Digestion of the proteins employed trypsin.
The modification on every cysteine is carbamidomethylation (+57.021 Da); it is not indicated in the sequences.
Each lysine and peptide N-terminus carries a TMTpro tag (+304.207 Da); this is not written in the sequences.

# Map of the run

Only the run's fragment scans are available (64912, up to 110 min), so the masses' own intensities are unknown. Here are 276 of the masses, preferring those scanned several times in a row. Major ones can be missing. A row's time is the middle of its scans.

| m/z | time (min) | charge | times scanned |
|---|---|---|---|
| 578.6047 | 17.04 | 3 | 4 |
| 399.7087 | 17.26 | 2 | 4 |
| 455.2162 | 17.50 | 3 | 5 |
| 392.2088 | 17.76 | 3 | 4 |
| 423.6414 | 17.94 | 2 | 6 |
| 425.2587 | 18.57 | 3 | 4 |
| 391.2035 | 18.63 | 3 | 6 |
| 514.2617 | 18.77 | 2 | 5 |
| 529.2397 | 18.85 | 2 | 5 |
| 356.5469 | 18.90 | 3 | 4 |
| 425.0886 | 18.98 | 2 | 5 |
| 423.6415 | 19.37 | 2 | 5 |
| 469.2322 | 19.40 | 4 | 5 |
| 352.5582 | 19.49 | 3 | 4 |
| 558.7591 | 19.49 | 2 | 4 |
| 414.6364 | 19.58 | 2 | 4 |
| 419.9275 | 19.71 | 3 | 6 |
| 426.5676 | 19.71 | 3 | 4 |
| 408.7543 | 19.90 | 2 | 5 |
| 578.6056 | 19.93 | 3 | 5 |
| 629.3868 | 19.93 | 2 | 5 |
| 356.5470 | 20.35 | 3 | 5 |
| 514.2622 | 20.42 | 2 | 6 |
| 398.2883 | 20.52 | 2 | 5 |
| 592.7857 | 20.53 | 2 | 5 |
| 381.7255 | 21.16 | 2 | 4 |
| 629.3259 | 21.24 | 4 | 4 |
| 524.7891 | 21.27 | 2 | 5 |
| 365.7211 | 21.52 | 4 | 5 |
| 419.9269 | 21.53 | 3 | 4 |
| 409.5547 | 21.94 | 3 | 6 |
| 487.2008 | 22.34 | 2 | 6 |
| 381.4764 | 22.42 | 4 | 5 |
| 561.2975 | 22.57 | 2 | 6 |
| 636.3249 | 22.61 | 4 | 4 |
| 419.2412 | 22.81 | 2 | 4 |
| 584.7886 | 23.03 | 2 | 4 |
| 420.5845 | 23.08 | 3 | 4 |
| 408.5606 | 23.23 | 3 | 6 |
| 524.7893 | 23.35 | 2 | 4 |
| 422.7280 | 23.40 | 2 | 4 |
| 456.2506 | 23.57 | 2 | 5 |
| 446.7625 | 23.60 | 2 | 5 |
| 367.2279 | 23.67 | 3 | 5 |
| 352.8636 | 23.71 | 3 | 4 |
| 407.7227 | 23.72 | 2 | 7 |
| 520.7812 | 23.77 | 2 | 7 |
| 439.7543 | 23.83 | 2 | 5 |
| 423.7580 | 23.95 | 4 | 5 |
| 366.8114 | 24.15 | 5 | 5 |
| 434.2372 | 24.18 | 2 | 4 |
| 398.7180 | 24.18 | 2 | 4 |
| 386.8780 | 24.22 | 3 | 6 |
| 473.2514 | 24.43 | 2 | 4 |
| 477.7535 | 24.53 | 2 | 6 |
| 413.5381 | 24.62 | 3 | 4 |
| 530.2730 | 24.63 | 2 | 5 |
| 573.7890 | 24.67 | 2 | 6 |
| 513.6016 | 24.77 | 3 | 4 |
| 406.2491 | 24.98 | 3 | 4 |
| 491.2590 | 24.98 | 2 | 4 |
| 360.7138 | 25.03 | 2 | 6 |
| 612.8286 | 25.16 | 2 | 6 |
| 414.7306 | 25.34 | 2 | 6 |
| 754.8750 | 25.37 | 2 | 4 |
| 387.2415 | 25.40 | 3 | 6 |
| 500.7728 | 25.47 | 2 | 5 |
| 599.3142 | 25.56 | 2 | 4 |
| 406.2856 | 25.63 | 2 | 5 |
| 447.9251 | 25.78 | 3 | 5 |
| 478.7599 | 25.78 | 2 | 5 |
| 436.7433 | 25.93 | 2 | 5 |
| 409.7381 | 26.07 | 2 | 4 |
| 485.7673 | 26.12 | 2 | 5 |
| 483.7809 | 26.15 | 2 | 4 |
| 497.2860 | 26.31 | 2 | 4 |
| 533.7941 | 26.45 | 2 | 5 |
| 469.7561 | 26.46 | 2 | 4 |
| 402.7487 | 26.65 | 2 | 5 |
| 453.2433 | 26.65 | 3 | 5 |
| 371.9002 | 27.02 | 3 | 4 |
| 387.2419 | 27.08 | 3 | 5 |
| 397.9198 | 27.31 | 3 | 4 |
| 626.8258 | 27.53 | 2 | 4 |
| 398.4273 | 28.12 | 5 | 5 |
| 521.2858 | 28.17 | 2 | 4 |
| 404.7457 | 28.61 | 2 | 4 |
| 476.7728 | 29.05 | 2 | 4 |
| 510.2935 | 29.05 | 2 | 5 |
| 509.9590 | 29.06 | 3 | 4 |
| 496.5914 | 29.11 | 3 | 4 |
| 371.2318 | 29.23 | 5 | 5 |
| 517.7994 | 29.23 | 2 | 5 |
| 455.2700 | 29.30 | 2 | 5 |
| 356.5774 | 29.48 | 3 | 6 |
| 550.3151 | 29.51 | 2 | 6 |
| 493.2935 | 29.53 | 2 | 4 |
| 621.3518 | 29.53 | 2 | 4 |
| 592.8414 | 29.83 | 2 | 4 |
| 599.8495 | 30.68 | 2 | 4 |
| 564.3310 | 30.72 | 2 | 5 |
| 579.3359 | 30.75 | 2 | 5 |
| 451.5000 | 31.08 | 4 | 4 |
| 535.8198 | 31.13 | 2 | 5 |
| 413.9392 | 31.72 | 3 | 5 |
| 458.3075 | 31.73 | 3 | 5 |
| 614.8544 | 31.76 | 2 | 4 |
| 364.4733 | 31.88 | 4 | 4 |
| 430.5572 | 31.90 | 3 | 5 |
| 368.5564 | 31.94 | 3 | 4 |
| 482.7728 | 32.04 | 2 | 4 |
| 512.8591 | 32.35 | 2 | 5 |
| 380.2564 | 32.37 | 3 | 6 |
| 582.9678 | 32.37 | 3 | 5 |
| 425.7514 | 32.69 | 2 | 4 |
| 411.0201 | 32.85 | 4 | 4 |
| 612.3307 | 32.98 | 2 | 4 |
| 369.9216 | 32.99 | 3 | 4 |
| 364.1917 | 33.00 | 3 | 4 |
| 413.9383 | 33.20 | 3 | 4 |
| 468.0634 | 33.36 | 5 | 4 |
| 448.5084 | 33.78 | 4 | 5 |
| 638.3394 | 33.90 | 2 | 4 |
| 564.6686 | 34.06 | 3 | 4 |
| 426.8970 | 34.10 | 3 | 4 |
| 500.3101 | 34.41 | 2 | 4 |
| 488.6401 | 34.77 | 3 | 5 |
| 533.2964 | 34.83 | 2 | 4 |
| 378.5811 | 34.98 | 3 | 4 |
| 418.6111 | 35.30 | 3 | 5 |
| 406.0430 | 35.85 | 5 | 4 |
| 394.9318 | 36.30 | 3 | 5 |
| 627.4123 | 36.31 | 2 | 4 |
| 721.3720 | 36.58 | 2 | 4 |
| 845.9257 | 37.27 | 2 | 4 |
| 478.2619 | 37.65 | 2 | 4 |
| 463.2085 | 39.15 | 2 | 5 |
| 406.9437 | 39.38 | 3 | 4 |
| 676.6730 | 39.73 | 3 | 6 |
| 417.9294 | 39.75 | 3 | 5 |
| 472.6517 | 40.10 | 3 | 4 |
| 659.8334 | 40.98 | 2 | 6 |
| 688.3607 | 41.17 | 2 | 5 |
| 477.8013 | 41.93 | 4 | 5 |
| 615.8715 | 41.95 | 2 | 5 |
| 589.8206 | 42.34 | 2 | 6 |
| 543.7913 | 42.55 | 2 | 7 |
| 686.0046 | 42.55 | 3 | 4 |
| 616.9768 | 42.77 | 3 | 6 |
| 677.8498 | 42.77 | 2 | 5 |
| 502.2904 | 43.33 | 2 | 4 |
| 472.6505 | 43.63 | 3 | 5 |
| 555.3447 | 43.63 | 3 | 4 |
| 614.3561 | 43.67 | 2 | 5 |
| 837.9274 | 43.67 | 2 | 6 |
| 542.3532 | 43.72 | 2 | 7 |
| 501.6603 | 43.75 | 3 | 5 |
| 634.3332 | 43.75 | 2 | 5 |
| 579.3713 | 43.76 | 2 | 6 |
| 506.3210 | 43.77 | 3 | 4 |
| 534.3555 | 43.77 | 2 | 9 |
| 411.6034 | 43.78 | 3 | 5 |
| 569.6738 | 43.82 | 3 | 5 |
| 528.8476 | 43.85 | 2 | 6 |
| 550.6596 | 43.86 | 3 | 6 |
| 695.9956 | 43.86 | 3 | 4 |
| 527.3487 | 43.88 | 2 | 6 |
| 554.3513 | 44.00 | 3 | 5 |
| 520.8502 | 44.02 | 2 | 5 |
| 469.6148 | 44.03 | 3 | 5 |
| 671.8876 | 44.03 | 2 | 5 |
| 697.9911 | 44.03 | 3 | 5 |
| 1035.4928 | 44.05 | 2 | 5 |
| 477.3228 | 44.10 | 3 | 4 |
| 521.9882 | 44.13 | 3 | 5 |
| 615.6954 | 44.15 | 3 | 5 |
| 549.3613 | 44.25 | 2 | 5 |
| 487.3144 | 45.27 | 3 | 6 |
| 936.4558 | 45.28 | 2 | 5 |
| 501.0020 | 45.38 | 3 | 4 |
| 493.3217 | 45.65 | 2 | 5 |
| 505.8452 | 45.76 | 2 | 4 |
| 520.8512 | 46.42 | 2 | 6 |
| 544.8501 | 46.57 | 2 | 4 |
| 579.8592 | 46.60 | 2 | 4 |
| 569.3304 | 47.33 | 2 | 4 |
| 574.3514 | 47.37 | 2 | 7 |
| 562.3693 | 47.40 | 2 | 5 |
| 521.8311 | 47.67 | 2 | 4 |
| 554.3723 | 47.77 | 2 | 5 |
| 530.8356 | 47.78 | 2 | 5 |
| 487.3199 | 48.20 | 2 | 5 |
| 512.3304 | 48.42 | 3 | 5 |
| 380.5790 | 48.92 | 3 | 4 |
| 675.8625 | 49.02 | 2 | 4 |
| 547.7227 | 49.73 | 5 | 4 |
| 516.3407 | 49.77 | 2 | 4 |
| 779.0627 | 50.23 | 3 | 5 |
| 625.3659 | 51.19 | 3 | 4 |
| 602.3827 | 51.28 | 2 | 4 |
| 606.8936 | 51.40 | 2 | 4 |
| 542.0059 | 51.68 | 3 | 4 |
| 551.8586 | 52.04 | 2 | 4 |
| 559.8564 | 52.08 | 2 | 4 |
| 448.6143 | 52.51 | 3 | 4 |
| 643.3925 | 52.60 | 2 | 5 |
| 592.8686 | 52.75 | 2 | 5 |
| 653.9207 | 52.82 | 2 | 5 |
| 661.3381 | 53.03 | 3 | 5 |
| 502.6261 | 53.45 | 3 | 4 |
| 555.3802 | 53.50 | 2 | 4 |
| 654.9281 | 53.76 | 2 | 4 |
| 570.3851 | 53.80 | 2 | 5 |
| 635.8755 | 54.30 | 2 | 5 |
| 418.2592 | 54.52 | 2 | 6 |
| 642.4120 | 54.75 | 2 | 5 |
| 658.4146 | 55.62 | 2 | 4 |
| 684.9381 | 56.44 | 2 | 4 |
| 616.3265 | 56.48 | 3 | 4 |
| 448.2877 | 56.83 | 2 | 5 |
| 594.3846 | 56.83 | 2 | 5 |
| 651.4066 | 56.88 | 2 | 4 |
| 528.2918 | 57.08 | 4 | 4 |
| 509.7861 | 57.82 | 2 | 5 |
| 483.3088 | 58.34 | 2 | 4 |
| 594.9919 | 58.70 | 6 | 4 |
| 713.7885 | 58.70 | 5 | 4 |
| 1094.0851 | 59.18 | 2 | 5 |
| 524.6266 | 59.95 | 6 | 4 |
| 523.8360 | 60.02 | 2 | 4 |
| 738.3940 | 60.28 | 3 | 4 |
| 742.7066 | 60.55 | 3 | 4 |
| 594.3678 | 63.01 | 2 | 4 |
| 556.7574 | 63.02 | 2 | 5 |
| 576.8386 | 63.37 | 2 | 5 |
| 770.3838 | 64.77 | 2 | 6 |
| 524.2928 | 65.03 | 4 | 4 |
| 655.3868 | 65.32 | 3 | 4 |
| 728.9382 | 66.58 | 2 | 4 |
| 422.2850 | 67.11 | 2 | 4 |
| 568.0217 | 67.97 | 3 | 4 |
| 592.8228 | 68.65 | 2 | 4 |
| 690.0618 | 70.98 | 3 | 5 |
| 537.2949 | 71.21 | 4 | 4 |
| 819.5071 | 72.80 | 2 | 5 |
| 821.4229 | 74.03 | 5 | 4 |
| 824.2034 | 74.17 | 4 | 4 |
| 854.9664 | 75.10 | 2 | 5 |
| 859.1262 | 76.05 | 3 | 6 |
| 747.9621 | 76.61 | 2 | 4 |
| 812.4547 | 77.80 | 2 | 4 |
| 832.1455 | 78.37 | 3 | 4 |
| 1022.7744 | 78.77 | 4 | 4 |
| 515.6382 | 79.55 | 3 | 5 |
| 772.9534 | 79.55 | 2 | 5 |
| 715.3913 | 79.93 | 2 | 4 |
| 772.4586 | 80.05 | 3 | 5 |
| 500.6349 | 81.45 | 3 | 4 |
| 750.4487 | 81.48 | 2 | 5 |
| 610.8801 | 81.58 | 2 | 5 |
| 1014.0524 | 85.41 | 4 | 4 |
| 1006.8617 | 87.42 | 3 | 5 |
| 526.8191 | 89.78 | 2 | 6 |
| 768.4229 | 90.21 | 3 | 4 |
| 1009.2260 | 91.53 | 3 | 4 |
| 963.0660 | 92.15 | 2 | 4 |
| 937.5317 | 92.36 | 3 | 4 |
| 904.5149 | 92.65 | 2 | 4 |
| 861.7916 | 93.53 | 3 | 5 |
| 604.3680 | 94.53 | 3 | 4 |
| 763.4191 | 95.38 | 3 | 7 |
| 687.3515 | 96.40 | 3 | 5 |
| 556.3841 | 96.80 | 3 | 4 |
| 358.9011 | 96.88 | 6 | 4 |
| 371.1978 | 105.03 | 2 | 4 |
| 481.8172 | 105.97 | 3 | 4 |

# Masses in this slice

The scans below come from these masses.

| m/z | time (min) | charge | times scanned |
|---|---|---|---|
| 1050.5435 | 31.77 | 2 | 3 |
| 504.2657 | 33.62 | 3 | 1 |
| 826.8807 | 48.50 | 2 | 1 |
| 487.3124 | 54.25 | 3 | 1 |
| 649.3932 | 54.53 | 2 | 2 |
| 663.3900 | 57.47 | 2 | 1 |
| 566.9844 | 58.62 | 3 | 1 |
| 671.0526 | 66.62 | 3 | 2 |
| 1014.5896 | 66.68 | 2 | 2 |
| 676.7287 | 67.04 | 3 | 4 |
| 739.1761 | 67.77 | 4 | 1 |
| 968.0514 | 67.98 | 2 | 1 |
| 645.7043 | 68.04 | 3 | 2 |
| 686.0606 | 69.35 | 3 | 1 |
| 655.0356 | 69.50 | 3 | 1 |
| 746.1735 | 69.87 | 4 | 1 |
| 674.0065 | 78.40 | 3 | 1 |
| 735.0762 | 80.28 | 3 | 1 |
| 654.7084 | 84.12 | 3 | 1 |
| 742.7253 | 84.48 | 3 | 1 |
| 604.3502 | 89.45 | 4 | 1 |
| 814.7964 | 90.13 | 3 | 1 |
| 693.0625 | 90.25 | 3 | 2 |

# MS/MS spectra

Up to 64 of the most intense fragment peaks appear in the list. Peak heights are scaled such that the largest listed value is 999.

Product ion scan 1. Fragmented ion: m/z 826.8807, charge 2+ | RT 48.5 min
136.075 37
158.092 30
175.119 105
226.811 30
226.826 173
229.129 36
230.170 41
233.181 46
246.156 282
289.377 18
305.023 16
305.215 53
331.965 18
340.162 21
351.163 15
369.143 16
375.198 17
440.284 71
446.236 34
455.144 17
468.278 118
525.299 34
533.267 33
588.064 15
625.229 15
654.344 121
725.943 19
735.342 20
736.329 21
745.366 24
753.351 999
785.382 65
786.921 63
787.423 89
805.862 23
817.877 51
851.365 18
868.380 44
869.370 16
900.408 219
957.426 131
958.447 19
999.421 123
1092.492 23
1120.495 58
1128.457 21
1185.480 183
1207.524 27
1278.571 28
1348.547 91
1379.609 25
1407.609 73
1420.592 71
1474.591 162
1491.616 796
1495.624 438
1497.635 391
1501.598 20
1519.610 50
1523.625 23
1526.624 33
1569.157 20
Interpreted peaks: 175.119 -> y1 +R, 246.156 -> y2 +A, 375.198 -> y3 +E, 446.236 -> y4 +A, 533.267 -> y5 +S, 753.351 -> y7 +GY, 868.380 -> y8 +D, 999.421 -> y9 +M, 1128.457 -> y10 +E, 1185.480 -> y11 +G, 468.278 -> b1 +Y, 525.299 -> b2 +G, 654.344 -> b3 +E, 785.382 -> b4 +M, 900.408 -> b5 +D, 957.426 -> b6 +G, 1120.495 -> b7 +Y, 1207.524 -> b8 +S, 1278.571 -> b9 +A, 1407.609 -> b10 +E, 158.092 -> y1-NH3, 229.129 -> y2-NH3, 735.342 -> y7-H2O, 736.329 -> y7-NH3, 440.284 -> a1, 1092.492 -> a7, 1379.609 -> a10, 817.877 -> parent-H2O²⁺, 136.075 -> Y immonium, 305.215 -> whole tag
Sequence: YGEMDGYSAEAR
Est. probability: 99%
Could also be: none

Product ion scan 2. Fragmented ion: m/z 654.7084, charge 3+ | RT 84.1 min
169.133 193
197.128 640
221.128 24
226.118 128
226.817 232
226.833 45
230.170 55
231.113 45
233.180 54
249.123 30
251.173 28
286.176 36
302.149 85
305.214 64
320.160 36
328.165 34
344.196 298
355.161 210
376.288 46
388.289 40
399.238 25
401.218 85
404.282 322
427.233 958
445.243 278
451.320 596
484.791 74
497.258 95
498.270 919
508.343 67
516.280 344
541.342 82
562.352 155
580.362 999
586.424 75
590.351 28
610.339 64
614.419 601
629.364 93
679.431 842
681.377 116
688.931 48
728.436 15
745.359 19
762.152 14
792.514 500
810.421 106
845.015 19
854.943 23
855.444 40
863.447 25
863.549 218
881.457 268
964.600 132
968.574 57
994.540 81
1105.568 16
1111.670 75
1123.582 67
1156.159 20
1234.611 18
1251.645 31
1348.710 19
Interpreted peaks: 497.258 -> y4, 610.339 -> y5 +I, 681.377 -> y6 +A, 810.421 -> y7 +E, 881.457 -> y8 +A, 994.540 -> y9 +I, 1123.582 -> y10 +E, 1251.645 -> y11 +Q, 1348.710 -> y12 +P, 404.282 -> b1 +V, 614.419 -> b3 +PL, 968.574 -> b6 +PQE, 863.447 -> y8-H2O, 1105.568 -> y10-H2O, 1234.611 -> y11-NH3, 376.288 -> a1, 586.424 -> a3, 305.214 -> whole tag
Sequence: VPLPQEIAEAIGQHR
Est. probability: 99%
Could also be: none

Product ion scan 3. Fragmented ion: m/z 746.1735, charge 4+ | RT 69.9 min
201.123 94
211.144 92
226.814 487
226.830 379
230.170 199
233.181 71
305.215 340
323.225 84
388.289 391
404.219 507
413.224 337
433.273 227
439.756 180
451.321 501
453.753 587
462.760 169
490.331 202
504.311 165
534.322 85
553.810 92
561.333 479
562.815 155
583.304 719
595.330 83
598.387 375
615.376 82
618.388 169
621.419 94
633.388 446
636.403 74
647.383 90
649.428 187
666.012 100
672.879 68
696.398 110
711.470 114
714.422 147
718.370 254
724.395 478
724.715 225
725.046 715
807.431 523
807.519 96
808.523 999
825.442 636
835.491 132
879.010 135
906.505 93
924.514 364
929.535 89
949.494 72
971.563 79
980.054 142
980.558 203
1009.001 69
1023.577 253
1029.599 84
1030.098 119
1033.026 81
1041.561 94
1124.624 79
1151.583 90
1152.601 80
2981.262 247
Interpreted peaks: 451.321 -> y1 +K, 598.387 -> y2 +F, 711.470 -> y3 +L, 808.523 -> y4 +P, 649.428 -> y6²⁺ +GK, 835.491 -> y9²⁺ +S[+27.9949]EQ, 879.010 -> y10²⁺ +S, 929.535 -> y11²⁺ +T, 980.054 -> y12²⁺ +T, 1029.599 -> y13²⁺ +V, 433.273 -> b1 +Q, 504.311 -> b2 +A, 561.333 -> b3 +G, 724.395 -> b4 +Y, 825.442 -> b5 +T, 924.514 -> b6 +V, 1023.577 -> b7 +V, 1124.624 -> b8 +T, 807.431 -> b5-H2O, 906.505 -> b6-H2O, 696.398 -> a4, 201.123 -> int TV, 211.144 -> int PL, 490.331 -> int GK, 618.388 -> int QGK, 305.215 -> whole tag, 980.558 -> y12²⁺ iso1, 1030.098 -> y13²⁺ iso1
Sequence: QAGYTVVTTSS[+27.9949]EQGKPLFK
Est. probability: 80%
Could also be: none

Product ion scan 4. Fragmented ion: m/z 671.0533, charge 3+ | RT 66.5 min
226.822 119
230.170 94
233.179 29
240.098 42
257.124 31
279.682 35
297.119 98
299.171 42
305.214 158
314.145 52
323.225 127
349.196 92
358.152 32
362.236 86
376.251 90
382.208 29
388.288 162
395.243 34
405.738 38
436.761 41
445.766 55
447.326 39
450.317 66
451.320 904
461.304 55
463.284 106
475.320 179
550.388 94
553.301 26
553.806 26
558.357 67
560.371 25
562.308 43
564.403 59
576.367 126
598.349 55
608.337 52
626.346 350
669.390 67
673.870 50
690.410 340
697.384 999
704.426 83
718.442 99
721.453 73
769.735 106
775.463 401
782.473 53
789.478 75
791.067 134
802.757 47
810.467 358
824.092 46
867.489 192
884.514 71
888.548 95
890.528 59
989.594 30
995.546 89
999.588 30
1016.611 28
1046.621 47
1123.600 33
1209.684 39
Interpreted peaks: 451.320 -> y1 +K, 564.403 -> y2 +L, 718.442 -> y4 +GN[-17.0265], 775.463 -> y5 +G, 888.548 -> y6 +I, 1016.611 -> y7 +Q, 376.251 -> b1 +A, 463.284 -> b2 +S, 626.346 -> b3 +Y, 697.384 -> b4 +A, 810.467 -> b5 +I, 867.489 -> b6 +G, 995.546 -> b7 +Q, 1123.600 -> b8 +Q, 999.588 -> y7-NH3, 608.337 -> b3-H2O, 598.349 -> a3, 669.390 -> a4, 782.473 -> a5, 257.124 -> int QQ, 299.171 -> int IGQ, 314.145 -> int GQQ, 305.214 -> whole tag
Sequence: ASYAIGQQIGGN[-17.0265]LK
Est. probability: 75%
Could also be: none

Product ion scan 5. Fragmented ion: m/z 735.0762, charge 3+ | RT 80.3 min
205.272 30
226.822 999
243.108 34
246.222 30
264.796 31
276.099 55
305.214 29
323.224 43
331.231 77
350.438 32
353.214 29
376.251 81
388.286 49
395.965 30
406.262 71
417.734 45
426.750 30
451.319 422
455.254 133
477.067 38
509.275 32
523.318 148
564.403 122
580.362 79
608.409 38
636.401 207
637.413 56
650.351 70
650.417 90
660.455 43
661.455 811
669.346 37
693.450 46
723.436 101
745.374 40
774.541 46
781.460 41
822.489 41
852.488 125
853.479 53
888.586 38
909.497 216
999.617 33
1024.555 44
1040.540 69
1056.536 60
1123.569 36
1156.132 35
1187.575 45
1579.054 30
Interpreted peaks: 451.319 -> y1 +K, 564.403 -> y2 +L, 661.455 -> y3 +P, 331.231 -> y3²⁺, 774.541 -> y4 +L, 888.586 -> y5 +N, 376.251 -> b1 +A, 523.318 -> b2 +F, 636.401 -> b3 +I, 723.436 -> b4 +S, 852.488 -> b5 +E, 909.497 -> b6 +G, 1040.540 -> b7 +M, 1187.575 -> b8 +M[+15.9949], 999.617 -> y6-NH3, 1123.569 -> b8-CH4SO, 608.409 -> a3, 243.108 -> int QN, 276.099 -> int M[+15.9949]Q, 305.214 -> whole tag
Sequence: AFISEGMM[+15.9949]QNLPLK
Est. probability: 70%
Could also be: AFISEGM[+15.9949]MQNLPLK (confidence 30%)
The peaks do not settle the modification site.

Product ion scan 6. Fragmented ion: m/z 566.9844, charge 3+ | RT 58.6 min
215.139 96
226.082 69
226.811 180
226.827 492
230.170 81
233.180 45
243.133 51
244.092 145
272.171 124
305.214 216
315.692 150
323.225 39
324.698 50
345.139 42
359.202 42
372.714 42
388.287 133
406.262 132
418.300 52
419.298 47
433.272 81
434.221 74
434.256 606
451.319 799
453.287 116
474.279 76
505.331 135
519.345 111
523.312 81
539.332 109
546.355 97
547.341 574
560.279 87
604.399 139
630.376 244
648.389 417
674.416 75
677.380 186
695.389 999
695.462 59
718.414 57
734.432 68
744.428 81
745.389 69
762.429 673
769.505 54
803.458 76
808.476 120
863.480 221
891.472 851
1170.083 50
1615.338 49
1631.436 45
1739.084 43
Interpreted peaks: 451.319 -> y1 +K, 695.389 -> y3 +ED, 808.476 -> y4 +I, 434.256 -> b1 +E, 547.341 -> b2 +I, 648.389 -> b3 +T, 762.429 -> b4 +N, 891.472 -> b5 +E, 677.380 -> y3-H2O, 630.376 -> b3-H2O, 406.262 -> a1, 519.345 -> a2, 734.432 -> a4, 863.480 -> a5, 215.139 -> int IT, 226.082 -> int NE-H2O, 243.133 -> int EI, 244.092 -> int NE, 345.139 -> int TNE, 305.214 -> whole tag
Sequence: EITNEIEDK
Est. probability: 99%
Could also be: none

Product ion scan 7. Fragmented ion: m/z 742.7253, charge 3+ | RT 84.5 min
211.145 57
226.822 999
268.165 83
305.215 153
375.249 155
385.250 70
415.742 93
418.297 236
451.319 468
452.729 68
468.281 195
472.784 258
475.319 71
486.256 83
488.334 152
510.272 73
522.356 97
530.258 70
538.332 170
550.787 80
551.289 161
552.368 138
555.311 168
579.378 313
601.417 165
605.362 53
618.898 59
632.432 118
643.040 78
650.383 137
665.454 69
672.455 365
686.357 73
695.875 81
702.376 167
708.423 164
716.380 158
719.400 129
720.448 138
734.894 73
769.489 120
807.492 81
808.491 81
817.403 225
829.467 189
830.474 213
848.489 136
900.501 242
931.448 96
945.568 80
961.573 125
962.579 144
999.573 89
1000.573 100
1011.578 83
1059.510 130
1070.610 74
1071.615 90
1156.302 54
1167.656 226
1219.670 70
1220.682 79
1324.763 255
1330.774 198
Interpreted peaks: 716.380 -> y5, 829.467 -> y6 +L, 900.501 -> y7 +A, 999.573 -> y8 +V, 1070.610 -> y9 +A, 1167.656 -> y10 +P, 468.281 -> b1 +Y, 555.311 -> b2 +S, 702.376 -> b3 +F, 817.403 -> b4 +D, 931.448 -> b5 +N, 1059.510 -> b6 +Q, 268.165 -> int PAV, 305.215 -> whole tag, 1000.573 -> y8 iso1, 1071.615 -> y9 iso1
Sequence: YSFDNQPAVALWNLQR
Est. probability: 99%
Could also be: none

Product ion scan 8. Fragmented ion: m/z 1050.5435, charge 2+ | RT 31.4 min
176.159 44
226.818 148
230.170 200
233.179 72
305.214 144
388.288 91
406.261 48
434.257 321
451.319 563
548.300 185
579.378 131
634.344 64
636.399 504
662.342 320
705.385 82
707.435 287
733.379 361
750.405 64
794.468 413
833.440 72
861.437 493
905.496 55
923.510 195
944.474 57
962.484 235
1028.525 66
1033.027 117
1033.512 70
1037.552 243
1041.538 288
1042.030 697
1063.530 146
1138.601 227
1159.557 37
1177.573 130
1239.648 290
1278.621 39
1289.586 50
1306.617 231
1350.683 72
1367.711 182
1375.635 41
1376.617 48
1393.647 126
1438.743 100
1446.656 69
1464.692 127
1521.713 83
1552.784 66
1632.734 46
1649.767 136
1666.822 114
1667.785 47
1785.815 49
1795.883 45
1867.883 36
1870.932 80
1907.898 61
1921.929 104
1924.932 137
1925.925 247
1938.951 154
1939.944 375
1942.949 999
Interpreted peaks: 451.319 -> y1 +K, 579.378 -> y2 +Q, 636.399 -> y3 +G, 707.435 -> y4 +A, 794.468 -> y5 +S, 923.510 -> y6 +E, 1037.552 -> y7 +N, 1138.601 -> y8 +T, 1239.648 -> y9 +T, 1367.711 -> y10 +Q, 1438.743 -> y11 +A, 1552.784 -> y12 +N, 1666.822 -> y13 +N, 434.257 -> b1 +E, 548.300 -> b2 +N, 662.342 -> b3 +N, 733.379 -> b4 +A, 861.437 -> b5 +Q, 962.484 -> b6 +T, 1063.530 -> b7 +T, 1177.573 -> b8 +N, 1306.617 -> b9 +E, 1393.647 -> b10 +S, 1464.692 -> b11 +A, 1521.713 -> b12 +G, 1649.767 -> b13 +Q, 905.496 -> y6-H2O, 1350.683 -> y10-NH3, 944.474 -> b6-H2O, 1159.557 -> b8-H2O, 1289.586 -> b9-NH3, 1375.635 -> b10-H2O, 1376.617 -> b10-NH3, 1632.734 -> b13-NH3, 406.261 -> a1, 634.344 -> a3, 705.385 -> a4, 833.440 -> a5, 1278.621 -> a9, 1041.538 -> parent-H2O²⁺, 1042.030 -> parent-NH3²⁺, 305.214 -> whole tag
Sequence: ENNAQTTNESAGQK
Est. probability: 99%
Could also be: none

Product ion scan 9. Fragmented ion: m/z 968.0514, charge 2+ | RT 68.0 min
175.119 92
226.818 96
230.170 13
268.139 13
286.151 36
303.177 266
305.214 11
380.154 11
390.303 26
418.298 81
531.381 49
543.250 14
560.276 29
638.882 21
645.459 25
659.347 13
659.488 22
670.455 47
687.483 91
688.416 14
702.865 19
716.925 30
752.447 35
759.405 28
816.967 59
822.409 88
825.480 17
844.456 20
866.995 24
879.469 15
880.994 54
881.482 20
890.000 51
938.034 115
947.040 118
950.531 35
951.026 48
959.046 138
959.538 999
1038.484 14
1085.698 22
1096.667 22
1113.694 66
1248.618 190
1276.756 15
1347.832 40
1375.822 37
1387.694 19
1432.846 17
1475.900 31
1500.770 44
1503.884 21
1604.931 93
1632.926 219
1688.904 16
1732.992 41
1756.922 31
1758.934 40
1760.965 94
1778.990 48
Interpreted peaks: 175.119 -> y1 +R, 303.177 -> y2 +Q, 560.276 -> y5 +GAE, 659.347 -> y6 +V, 822.409 -> y7 +Y, 1038.484 -> y9 +SE, 1248.618 -> y11 +PL, 702.865 -> y12²⁺ +R, 759.405 -> y13²⁺ +I, 418.298 -> b1 +I, 531.381 -> b2 +I, 687.483 -> b3 +R, 1113.694 -> b7, 1276.756 -> b8 +Y, 638.882 -> b8²⁺, 1375.822 -> b9 +V, 688.416 -> b9²⁺, 1432.846 -> b10 +G, 716.925 -> b10²⁺, 1503.884 -> b11 +A, 752.447 -> b11²⁺, 1632.926 -> b12 +E, 816.967 -> b12²⁺, 880.994 -> b13²⁺ +Q, 286.151 -> y2-NH3, 543.250 -> y5-NH3, 1387.694 -> y12-NH3, 1500.770 -> y13-NH3, 670.455 -> b3-NH3, 1096.667 -> b7-NH3, 390.303 -> a1, 659.488 -> a3, 1085.698 -> a7, 1347.832 -> a9, 1604.931 -> a12, 959.046 -> parent-H2O²⁺, 959.538 -> parent-NH3²⁺, 305.214 -> whole tag
Sequence: IIRPLSEYVGAEQR
Est. probability: 99%
Could also be: none

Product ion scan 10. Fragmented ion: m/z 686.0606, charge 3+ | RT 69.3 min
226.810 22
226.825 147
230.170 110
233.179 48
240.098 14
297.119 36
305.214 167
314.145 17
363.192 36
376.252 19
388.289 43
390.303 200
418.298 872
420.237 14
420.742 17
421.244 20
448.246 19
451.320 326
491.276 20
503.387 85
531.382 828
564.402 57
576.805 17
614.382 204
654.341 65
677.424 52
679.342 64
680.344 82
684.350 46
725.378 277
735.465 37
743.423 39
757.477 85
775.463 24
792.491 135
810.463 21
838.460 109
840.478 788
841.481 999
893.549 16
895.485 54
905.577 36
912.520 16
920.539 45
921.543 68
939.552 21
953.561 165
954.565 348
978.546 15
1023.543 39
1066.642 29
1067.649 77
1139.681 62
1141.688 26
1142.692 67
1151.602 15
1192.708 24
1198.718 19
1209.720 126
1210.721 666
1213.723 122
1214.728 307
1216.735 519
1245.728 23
Interpreted peaks: 451.320 -> y1 +K, 564.402 -> y2 +L, 735.465 -> y4 +GN, 792.491 -> y5 +G, 905.577 -> y6 +I, 376.252 -> b1 +A, 491.276 -> b2 +S[+27.9949], 654.341 -> b3 +Y, 725.378 -> b4 +A, 838.460 -> b5 +I, 895.485 -> b6 +G, 1023.543 -> b7 +Q, 1151.602 -> b8 +Q, 775.463 -> y5-NH3, 810.463 -> a5, 305.214 -> whole tag
Sequence: AS[+27.9949]YAIGQQIGGNLK
Est. probability: 40%
Could also be: none

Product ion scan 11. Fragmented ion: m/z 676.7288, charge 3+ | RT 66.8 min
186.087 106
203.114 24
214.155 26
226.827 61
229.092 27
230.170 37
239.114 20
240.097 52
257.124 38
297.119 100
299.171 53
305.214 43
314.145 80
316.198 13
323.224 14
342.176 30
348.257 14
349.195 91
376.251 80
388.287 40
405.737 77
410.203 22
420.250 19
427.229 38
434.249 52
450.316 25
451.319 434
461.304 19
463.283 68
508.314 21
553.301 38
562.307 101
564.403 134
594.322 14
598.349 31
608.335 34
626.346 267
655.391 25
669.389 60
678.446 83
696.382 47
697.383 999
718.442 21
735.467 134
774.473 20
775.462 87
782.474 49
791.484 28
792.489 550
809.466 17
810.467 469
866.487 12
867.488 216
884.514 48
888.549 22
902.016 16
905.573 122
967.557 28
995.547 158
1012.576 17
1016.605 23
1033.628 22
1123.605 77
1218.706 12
Interpreted peaks: 451.319 -> y1 +K, 564.403 -> y2 +L, 678.446 -> y3 +N, 735.467 -> y4 +G, 792.489 -> y5 +G, 905.573 -> y6 +I, 1033.628 -> y7 +Q, 1218.706 -> y9 +GQ, 376.251 -> b1 +A, 463.283 -> b2 +S, 626.346 -> b3 +Y, 697.383 -> b4 +A, 810.467 -> b5 +I, 867.488 -> b6 +G, 995.547 -> b7 +Q, 1123.605 -> b8 +Q, 718.442 -> y4-NH3, 775.462 -> y5-NH3, 888.549 -> y6-NH3, 1016.605 -> y7-NH3, 608.335 -> b3-H2O, 348.257 -> a1, 598.349 -> a3, 669.389 -> a4, 782.474 -> a5, 967.557 -> a7, 186.087 -> int GQ, 229.092 -> int GGN, 257.124 -> int QQ, 299.171 -> int IGQ, 314.145 -> int GQQ, 342.176 -> int IGGN, 427.229 -> int IGQQ, 305.214 -> whole tag
Sequence: ASYAIGQQIGGNLK
Est. probability: 99%
Could also be: none

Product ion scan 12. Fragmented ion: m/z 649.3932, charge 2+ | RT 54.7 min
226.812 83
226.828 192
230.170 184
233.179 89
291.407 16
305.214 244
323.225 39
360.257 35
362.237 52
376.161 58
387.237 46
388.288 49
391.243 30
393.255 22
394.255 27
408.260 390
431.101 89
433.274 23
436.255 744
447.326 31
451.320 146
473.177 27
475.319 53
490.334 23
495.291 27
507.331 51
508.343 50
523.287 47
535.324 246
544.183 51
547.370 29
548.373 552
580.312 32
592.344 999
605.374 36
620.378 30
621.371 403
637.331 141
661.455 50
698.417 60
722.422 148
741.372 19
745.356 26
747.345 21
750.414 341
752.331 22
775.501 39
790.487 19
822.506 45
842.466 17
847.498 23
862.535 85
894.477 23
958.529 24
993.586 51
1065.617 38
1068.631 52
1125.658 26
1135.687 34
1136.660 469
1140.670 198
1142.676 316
Interpreted peaks: 451.320 -> y1 +K, 548.373 -> y2 +P, 661.455 -> y3 +L, 775.501 -> y5 +GG, 862.535 -> y6 +S, 436.255 -> b1 +M, 523.287 -> b2 +S, 580.312 -> b3 +G, 637.331 -> b4 +G, 750.414 -> b5 +L, 408.260 -> a1, 495.291 -> a2, 722.422 -> a5, 305.214 -> whole tag
Sequence: MSGGLPK
Est. probability: 99%
Could also be: none

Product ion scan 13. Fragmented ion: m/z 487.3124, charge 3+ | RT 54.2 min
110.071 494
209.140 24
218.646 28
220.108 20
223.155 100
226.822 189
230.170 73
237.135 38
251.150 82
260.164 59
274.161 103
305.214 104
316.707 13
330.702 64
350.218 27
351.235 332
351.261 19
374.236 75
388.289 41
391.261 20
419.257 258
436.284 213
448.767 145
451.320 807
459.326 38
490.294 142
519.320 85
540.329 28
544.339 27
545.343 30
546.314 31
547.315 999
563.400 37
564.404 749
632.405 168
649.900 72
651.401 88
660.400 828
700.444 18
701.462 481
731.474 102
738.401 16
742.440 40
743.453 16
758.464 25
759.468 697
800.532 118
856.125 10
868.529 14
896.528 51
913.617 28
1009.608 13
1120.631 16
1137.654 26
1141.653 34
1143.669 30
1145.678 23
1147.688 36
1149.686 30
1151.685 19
Interpreted peaks: 451.320 -> y1 +K, 564.404 -> y2 +L, 701.462 -> y3 +H, 351.235 -> y3²⁺, 800.532 -> y4 +V, 913.617 -> y5 +L, 419.257 -> b1 +N, 547.315 -> b2 +Q, 660.400 -> b3 +L, 759.468 -> b4 +V, 896.528 -> b5 +H, 448.767 -> b5²⁺, 1009.608 -> b6 +L, 742.440 -> b4-NH3, 391.261 -> a1, 519.320 -> a2, 632.405 -> a3, 731.474 -> a4, 868.529 -> a5, 209.140 -> int VH-CO, 223.155 -> int HL-CO, 237.135 -> int VH, 251.150 -> int HL, 350.218 -> int LVH, 110.071 -> H immonium, 305.214 -> whole tag
Sequence: NQLVHLK
Est. probability: 99%
Could also be: none

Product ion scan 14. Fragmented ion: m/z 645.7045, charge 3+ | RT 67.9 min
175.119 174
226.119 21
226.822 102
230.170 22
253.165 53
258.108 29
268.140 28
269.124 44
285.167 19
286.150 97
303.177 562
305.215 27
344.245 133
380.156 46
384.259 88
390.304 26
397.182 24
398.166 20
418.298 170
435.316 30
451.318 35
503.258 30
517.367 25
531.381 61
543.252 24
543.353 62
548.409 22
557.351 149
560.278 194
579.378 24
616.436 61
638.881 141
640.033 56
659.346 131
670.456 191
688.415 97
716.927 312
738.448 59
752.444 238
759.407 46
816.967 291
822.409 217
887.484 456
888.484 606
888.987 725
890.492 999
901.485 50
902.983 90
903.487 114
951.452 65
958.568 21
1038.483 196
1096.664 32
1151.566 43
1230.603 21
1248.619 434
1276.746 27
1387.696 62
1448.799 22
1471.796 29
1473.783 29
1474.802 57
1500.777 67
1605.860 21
The same neutral mass as scan 9, at another charge and at about the same time. Shared peaks include scan 9's y1, y2, y5, y6, y7, y9, y11 and y13²⁺.
Interpreted peaks: 175.119 -> y1 +R, 303.177 -> y2 +Q, 503.258 -> y4 +AE, 560.278 -> y5 +G, 659.346 -> y6 +V, 822.409 -> y7 +Y, 951.452 -> y8 +E, 1038.483 -> y9 +S, 1151.566 -> y10 +L, 1248.619 -> y11 +P, 759.407 -> y13²⁺ +IR, 418.298 -> b1 +I, 531.381 -> b2 +I, 344.245 -> b3²⁺ +R, 557.351 -> b7²⁺, 1276.746 -> b8 +Y, 638.881 -> b8²⁺, 688.415 -> b9²⁺ +V, 716.927 -> b10²⁺ +G, 752.444 -> b11²⁺ +A, 816.967 -> b12²⁺ +E, 285.167 -> y2-H2O, 286.150 -> y2-NH3, 543.252 -> y5-NH3, 1230.603 -> y11-H2O, 1387.696 -> y12-NH3, 1500.777 -> y13-NH3, 670.456 -> b3-NH3, 384.259 -> b4-NH3²⁺, 1096.664 -> b7-NH3, 390.304 -> a1, 640.033 -> parent-NH3³⁺, 258.108 -> int EQ, 305.215 -> whole tag
Sequence: IIRPLSEYVGAEQR
Est. probability: 99%
Could also be: none

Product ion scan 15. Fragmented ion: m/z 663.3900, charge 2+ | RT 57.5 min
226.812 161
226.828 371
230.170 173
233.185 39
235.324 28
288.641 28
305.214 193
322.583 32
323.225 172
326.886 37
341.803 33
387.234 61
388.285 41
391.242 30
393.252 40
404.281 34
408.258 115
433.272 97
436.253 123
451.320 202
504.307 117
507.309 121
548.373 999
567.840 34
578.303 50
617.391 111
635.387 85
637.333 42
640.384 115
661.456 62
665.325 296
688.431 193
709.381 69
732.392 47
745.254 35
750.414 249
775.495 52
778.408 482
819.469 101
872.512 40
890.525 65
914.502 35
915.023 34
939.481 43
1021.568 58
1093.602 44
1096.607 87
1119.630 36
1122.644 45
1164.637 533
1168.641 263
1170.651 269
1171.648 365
Against scan 12, the neutral mass is about 27.99 Da heavier. Shared peaks include that scan's b1, y1, y2, y3 and y5. Shifted by that mass: scan 12's b4 to 665.325, b5 to 778.408, y6 to 890.525.
Interpreted peaks: 451.320 -> y1 +K, 548.373 -> y2 +P, 661.456 -> y3 +L, 775.495 -> y5 +GG, 890.525 -> y6 +S[+27.9949], 436.253 -> b1 +M, 665.325 -> b4 +S[+27.9949]GG, 778.408 -> b5 +L, 872.512 -> y6-H2O, 408.258 -> a1, 637.333 -> a4, 750.414 -> a5, 305.214 -> whole tag
Sequence: MS[+27.9949]GGLPK
Est. probability: 90%
Could also be: none

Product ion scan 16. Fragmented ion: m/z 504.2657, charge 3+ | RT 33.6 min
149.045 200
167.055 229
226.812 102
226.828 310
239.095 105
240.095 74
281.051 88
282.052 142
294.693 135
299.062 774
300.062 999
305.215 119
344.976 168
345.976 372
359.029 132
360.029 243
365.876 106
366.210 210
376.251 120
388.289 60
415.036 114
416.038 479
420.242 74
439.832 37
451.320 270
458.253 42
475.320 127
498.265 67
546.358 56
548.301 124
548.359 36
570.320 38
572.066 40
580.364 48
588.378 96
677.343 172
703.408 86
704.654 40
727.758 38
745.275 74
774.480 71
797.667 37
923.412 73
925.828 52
Interpreted peaks: 451.320 -> y1 +K, 588.378 -> y2 +H, 294.693 -> y2²⁺, 703.408 -> y3 +D, 420.242 -> b1 +N[+0.9840], 548.301 -> b2 +Q, 677.343 -> b3 +E, 923.412 -> b5 +MD, 498.265 -> parent-H2O³⁺, 305.215 -> whole tag
Sequence: N[+0.9840]QEMDHK
Est. probability: 98%
Could also be: none

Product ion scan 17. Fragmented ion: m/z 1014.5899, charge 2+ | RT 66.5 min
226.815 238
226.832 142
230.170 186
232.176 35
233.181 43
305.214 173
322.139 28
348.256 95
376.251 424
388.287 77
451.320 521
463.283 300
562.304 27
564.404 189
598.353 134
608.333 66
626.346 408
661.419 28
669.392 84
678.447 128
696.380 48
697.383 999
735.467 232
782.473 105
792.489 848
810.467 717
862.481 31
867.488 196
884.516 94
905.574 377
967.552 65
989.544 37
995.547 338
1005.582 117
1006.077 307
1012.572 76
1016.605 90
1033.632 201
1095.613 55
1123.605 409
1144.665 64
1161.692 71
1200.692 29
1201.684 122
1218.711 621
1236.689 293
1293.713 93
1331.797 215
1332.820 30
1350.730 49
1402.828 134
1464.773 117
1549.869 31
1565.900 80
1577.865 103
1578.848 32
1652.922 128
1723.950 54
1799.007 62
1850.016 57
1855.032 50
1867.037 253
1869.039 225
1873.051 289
The same neutral mass as scan 11, in a different charge state and at about the same time. Recurring here: that scan's y1, y2, y3, y4, y5, y6, y7 and y9.
Interpreted peaks: 451.320 -> y1 +K, 564.404 -> y2 +L, 678.447 -> y3 +N, 735.467 -> y4 +G, 792.489 -> y5 +G, 905.574 -> y6 +I, 1033.632 -> y7 +Q, 1161.692 -> y8 +Q, 1218.711 -> y9 +G, 1331.797 -> y10 +I, 1402.828 -> y11 +A, 1565.900 -> y12 +Y, 1652.922 -> y13 +S, 376.251 -> b1 +A, 463.283 -> b2 +S, 626.346 -> b3 +Y, 697.383 -> b4 +A, 810.467 -> b5 +I, 867.488 -> b6 +G, 995.547 -> b7 +Q, 1123.605 -> b8 +Q, 1236.689 -> b9 +I, 1293.713 -> b10 +G, 1350.730 -> b11 +G, 1464.773 -> b12 +N, 1577.865 -> b13 +L, 661.419 -> y3-NH3, 1016.605 -> y7-NH3, 1144.665 -> y8-NH3, 1201.684 -> y9-NH3, 608.333 -> b3-H2O, 348.256 -> a1, 598.353 -> a3, 669.392 -> a4, 782.473 -> a5, 967.552 -> a7, 1095.613 -> a8, 1549.869 -> a13, 1005.582 -> parent-H2O²⁺, 1006.077 -> parent-NH3²⁺, 322.139 -> int SYA, 305.214 -> whole tag
Sequence: ASYAIGQQIGGNLK
Est. probability: 99%
Could also be: none

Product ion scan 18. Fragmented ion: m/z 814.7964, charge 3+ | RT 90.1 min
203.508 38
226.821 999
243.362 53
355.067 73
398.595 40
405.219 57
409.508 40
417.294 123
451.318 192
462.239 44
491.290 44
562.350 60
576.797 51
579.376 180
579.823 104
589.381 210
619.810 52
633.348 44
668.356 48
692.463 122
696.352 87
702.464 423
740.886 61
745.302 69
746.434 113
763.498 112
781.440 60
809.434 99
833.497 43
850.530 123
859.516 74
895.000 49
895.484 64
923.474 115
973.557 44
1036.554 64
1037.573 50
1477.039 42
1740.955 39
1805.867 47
Interpreted peaks: 451.318 -> y1 +K, 579.376 -> y2 +Q, 692.463 -> y3 +I, 763.498 -> y4 +A, 850.530 -> y5 +S, 696.352 -> b3 +FS[+27.9949]E, 809.434 -> b4 +L, 923.474 -> b5 +N, 1036.554 -> b6 +L, 562.350 -> y2-NH3, 833.497 -> y5-NH3, 668.356 -> a3, 781.440 -> a4, 895.484 -> a5
Sequence: FS[+27.9949]ELNLDSQLLSAIQK
Est. probability: 85%
Could also be: none

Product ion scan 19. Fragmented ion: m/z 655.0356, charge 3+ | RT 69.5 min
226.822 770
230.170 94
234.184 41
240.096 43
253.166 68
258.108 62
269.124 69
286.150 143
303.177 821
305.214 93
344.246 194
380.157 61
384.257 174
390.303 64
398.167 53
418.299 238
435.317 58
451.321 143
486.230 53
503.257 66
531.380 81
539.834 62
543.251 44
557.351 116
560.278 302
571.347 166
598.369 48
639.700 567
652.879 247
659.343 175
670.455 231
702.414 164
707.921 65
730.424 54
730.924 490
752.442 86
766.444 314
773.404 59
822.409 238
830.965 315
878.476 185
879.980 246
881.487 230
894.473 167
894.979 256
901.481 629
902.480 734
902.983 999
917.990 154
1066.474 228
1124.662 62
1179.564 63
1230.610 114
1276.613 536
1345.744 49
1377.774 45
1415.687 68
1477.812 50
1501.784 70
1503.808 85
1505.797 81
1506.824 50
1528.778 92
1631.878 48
Relative to scan 14, the neutral mass is about 27.99 Da heavier. Recurring here: that scan's b1, b2, b3²⁺, y2, y4, y5, y6 and y7. Shifted by that mass, divided by the ion's charge: that scan's b7²⁺ to 571.347, b8²⁺ to 652.879, b9²⁺ to 702.414, b10²⁺ to 730.924, b11²⁺ to 766.444.
Interpreted peaks: 303.177 -> y2 +QR, 503.257 -> y4 +AE, 560.278 -> y5 +G, 659.343 -> y6 +V, 822.409 -> y7 +Y, 1066.474 -> y9 +S[+27.9949]E, 1179.564 -> y10 +L, 1276.613 -> y11 +P, 773.404 -> y13²⁺ +IR, 418.299 -> b1 +I, 531.380 -> b2 +I, 344.246 -> b3²⁺ +R, 571.347 -> b7²⁺, 652.879 -> b8²⁺ +Y, 702.414 -> b9²⁺ +V, 730.924 -> b10²⁺ +G, 766.444 -> b11²⁺ +A, 830.965 -> b12²⁺ +E, 286.150 -> y2-NH3, 486.230 -> y4-NH3, 543.251 -> y5-NH3, 1415.687 -> y12-NH3, 1528.778 -> y13-NH3, 670.455 -> b3-NH3, 384.257 -> b4-NH3²⁺, 1124.662 -> b7-NH3, 390.303 -> a1, 240.096 -> int EQ-H2O, 258.108 -> int EQ, 305.214 -> whole tag
Sequence: IIRPLS[+27.9949]EYVGAEQR
Est. probability: 90%
Could also be: none

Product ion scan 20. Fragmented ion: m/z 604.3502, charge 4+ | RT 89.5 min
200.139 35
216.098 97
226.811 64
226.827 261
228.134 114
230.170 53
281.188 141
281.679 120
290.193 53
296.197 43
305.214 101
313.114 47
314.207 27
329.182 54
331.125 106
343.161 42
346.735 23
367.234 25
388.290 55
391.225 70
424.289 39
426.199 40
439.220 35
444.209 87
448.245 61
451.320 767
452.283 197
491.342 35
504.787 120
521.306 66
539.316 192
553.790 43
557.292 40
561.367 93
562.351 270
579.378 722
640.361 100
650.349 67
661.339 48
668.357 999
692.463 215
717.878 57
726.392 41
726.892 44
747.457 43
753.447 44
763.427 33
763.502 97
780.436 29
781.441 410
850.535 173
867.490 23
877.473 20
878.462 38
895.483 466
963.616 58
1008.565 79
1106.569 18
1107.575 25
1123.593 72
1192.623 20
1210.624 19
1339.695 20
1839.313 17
Against scan 18, the neutral mass is about 28.00 Da lighter. Recurring here: that scan's y1, y2, y3, y4 and y5. Shifted by that mass: scan 18's b3 to 668.357, b4 to 781.441, b5 to 895.483, b6 to 1008.565.
Interpreted peaks: 451.320 -> y1 +K, 579.378 -> y2 +Q, 290.193 -> y2²⁺, 692.463 -> y3 +I, 346.735 -> y3²⁺, 763.502 -> y4 +A, 850.535 -> y5 +S, 963.616 -> y6 +L, 452.283 -> b1 +F, 539.316 -> b2 +S, 668.357 -> b3 +E, 781.441 -> b4 +L, 895.483 -> b5 +N, 1008.565 -> b6 +L, 1123.593 -> b7 +D, 1210.624 -> b8 +S, 561.367 -> y2-H2O, 562.351 -> y2-NH3, 281.679 -> y2-NH3²⁺, 521.306 -> b2-H2O, 650.349 -> b3-H2O, 763.427 -> b4-H2O, 877.473 -> b5-H2O, 878.462 -> b5-NH3, 1106.569 -> b7-NH3, 1192.623 -> b8-H2O, 424.289 -> a1, 640.361 -> a3, 753.447 -> a4, 867.490 -> a5, 200.139 -> int LN-CO, 216.098 -> int SQ, 228.134 -> int LN, 296.197 -> int LLS-H2O, 313.114 -> int DSQ-H2O, 314.207 -> int LLS, 329.182 -> int SQL, 331.125 -> int DSQ, 343.161 -> int NLD, 444.209 -> int SELN, 305.214 -> whole tag
Sequence: FSELNLDSQLLSAIQK
Est. probability: 99%
Could also be: none

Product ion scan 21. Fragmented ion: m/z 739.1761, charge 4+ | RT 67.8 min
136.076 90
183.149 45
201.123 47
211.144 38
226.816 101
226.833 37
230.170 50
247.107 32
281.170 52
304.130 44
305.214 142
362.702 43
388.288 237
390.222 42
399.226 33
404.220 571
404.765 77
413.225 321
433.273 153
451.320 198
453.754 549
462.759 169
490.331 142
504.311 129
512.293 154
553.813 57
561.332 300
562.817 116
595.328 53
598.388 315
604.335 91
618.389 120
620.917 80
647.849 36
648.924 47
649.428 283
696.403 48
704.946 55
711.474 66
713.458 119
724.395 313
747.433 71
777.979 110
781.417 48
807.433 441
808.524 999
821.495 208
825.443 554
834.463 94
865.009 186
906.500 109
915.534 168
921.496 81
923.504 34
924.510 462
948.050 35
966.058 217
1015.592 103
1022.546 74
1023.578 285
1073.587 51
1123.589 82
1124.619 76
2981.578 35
Interpreted peaks: 451.320 -> y1 +K, 598.388 -> y2 +F, 711.474 -> y3 +L, 808.524 -> y4 +P, 404.765 -> y4²⁺, 620.917 -> y5²⁺ +K, 649.428 -> y6²⁺ +G, 713.458 -> y7²⁺ +Q, 777.979 -> y8²⁺ +E, 821.495 -> y9²⁺ +S, 865.009 -> y10²⁺ +S, 915.534 -> y11²⁺ +T, 966.058 -> y12²⁺ +T, 1015.592 -> y13²⁺ +V, 433.273 -> b1 +Q, 504.311 -> b2 +A, 561.332 -> b3 +G, 724.395 -> b4 +Y, 825.443 -> b5 +T, 924.510 -> b6 +V, 1023.578 -> b7 +V, 1124.619 -> b8 +T, 1073.587 -> b15²⁺, 704.946 -> y7-NH3²⁺, 807.433 -> b5-H2O, 906.500 -> b6-H2O, 696.403 -> a4, 183.149 -> int PL-CO, 201.123 -> int TV, 211.144 -> int PL, 490.331 -> int GK, 618.389 -> int QGK, 747.433 -> int EQGK, 136.076 -> Y immonium, 305.214 -> whole tag
Sequence: QAGYTVVTTSSEQGKPLFK
Est. probability: 99%
Could also be: none

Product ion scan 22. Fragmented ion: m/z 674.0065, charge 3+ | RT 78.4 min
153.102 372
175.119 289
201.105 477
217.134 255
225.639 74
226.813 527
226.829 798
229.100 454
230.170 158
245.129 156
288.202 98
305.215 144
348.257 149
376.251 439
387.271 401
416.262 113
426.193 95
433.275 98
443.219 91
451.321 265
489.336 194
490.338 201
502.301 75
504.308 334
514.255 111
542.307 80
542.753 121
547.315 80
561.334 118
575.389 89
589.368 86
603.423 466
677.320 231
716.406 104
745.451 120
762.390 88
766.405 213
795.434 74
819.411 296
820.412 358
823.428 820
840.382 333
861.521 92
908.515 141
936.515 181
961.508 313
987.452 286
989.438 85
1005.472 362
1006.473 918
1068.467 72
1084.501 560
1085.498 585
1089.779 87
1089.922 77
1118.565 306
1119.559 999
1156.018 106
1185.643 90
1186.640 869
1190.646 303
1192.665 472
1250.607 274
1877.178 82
Interpreted peaks: 175.119 -> y1 +R, 443.219 -> y3 +HM, 514.255 -> y4 +A, 677.320 -> y5 +Y, 840.382 -> y6 +Y, 987.452 -> y7 +F, 1084.501 -> y8 +P, 542.753 -> y8²⁺, 376.251 -> b1 +A, 504.308 -> b2 +Q, 766.405 -> b4 +FD, 823.428 -> b5 +G, 936.515 -> b6 +I, 426.193 -> y3-NH3, 348.257 -> a1, 795.434 -> a5, 908.515 -> a6, 305.215 -> whole tag, 1085.498 -> y8 iso1
Sequence: AQFDGIPFYYAHMR
Est. probability: 99%
Could also be: none

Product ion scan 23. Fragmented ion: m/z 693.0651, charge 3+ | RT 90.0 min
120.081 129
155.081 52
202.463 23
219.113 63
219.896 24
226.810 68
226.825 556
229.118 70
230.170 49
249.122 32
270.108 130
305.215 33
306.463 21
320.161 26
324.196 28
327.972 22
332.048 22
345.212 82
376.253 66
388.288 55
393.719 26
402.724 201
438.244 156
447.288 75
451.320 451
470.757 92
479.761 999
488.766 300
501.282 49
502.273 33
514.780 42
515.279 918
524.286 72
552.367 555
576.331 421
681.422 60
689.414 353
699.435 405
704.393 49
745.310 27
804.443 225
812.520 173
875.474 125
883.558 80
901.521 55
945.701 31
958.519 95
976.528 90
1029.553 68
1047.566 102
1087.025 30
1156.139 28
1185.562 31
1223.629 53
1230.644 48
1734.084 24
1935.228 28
Interpreted peaks: 451.320 -> y1 +K, 552.367 -> y2 +T, 699.435 -> y3 +F, 812.520 -> y4 +L, 883.558 -> y5 +A, 376.253 -> b1 +A, 447.288 -> b2 +A, 576.331 -> b3 +E, 689.414 -> b4 +I, 804.443 -> b5 +D, 875.474 -> b6 +A, 976.528 -> b7 +T, 1047.566 -> b8 +A, 681.422 -> y3-H2O, 958.519 -> b7-H2O, 1029.553 -> b8-H2O, 219.113 -> int AF, 229.118 -> int ID, 249.122 -> int FT, 320.161 -> int TAF, 120.081 -> F immonium, 305.215 -> whole tag
Sequence: AAEIDATAFALFTK
Est. probability: 99%
Could also be: none

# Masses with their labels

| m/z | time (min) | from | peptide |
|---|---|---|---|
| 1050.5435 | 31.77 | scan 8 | ENNAQTTNESAGQK |
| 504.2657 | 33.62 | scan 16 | N[+0.9840]QEMDHK |
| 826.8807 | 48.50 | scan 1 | YGEMDGYSAEAR |
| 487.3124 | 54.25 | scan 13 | NQLVHLK |
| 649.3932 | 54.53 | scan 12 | MSGGLPK |
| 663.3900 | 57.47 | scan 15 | MS[+27.9949]GGLPK |
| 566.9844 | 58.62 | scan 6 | EITNEIEDK |
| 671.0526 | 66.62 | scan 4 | ASYAIGQQIGGN[-17.0265]LK (uncertain) |
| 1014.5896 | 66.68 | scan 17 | ASYAIGQQIGGNLK |
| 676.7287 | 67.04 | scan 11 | ASYAIGQQIGGNLK |
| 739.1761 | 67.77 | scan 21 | QAGYTVVTTSSEQGKPLFK |
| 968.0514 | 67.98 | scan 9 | IIRPLSEYVGAEQR |
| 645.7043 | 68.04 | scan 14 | IIRPLSEYVGAEQR |
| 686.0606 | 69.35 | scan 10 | AS[+27.9949]YAIGQQIGGNLK (only a guess) |
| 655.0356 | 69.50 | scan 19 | IIRPLS[+27.9949]EYVGAEQR |
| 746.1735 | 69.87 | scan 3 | QAGYTVVTTSS[+27.9949]EQGKPLFK (uncertain) |
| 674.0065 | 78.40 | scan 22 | AQFDGIPFYYAHMR |
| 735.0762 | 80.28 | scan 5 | AFISEGMM[+15.9949]QNLPLK (site uncertain) |
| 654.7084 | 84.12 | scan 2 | VPLPQEIAEAIGQHR |
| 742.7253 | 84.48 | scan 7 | YSFDNQPAVALWNLQR |
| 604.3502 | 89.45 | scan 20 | FSELNLDSQLLSAIQK |
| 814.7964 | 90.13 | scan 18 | FS[+27.9949]ELNLDSQLLSAIQK |
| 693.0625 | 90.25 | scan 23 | AAEIDATAFALFTK |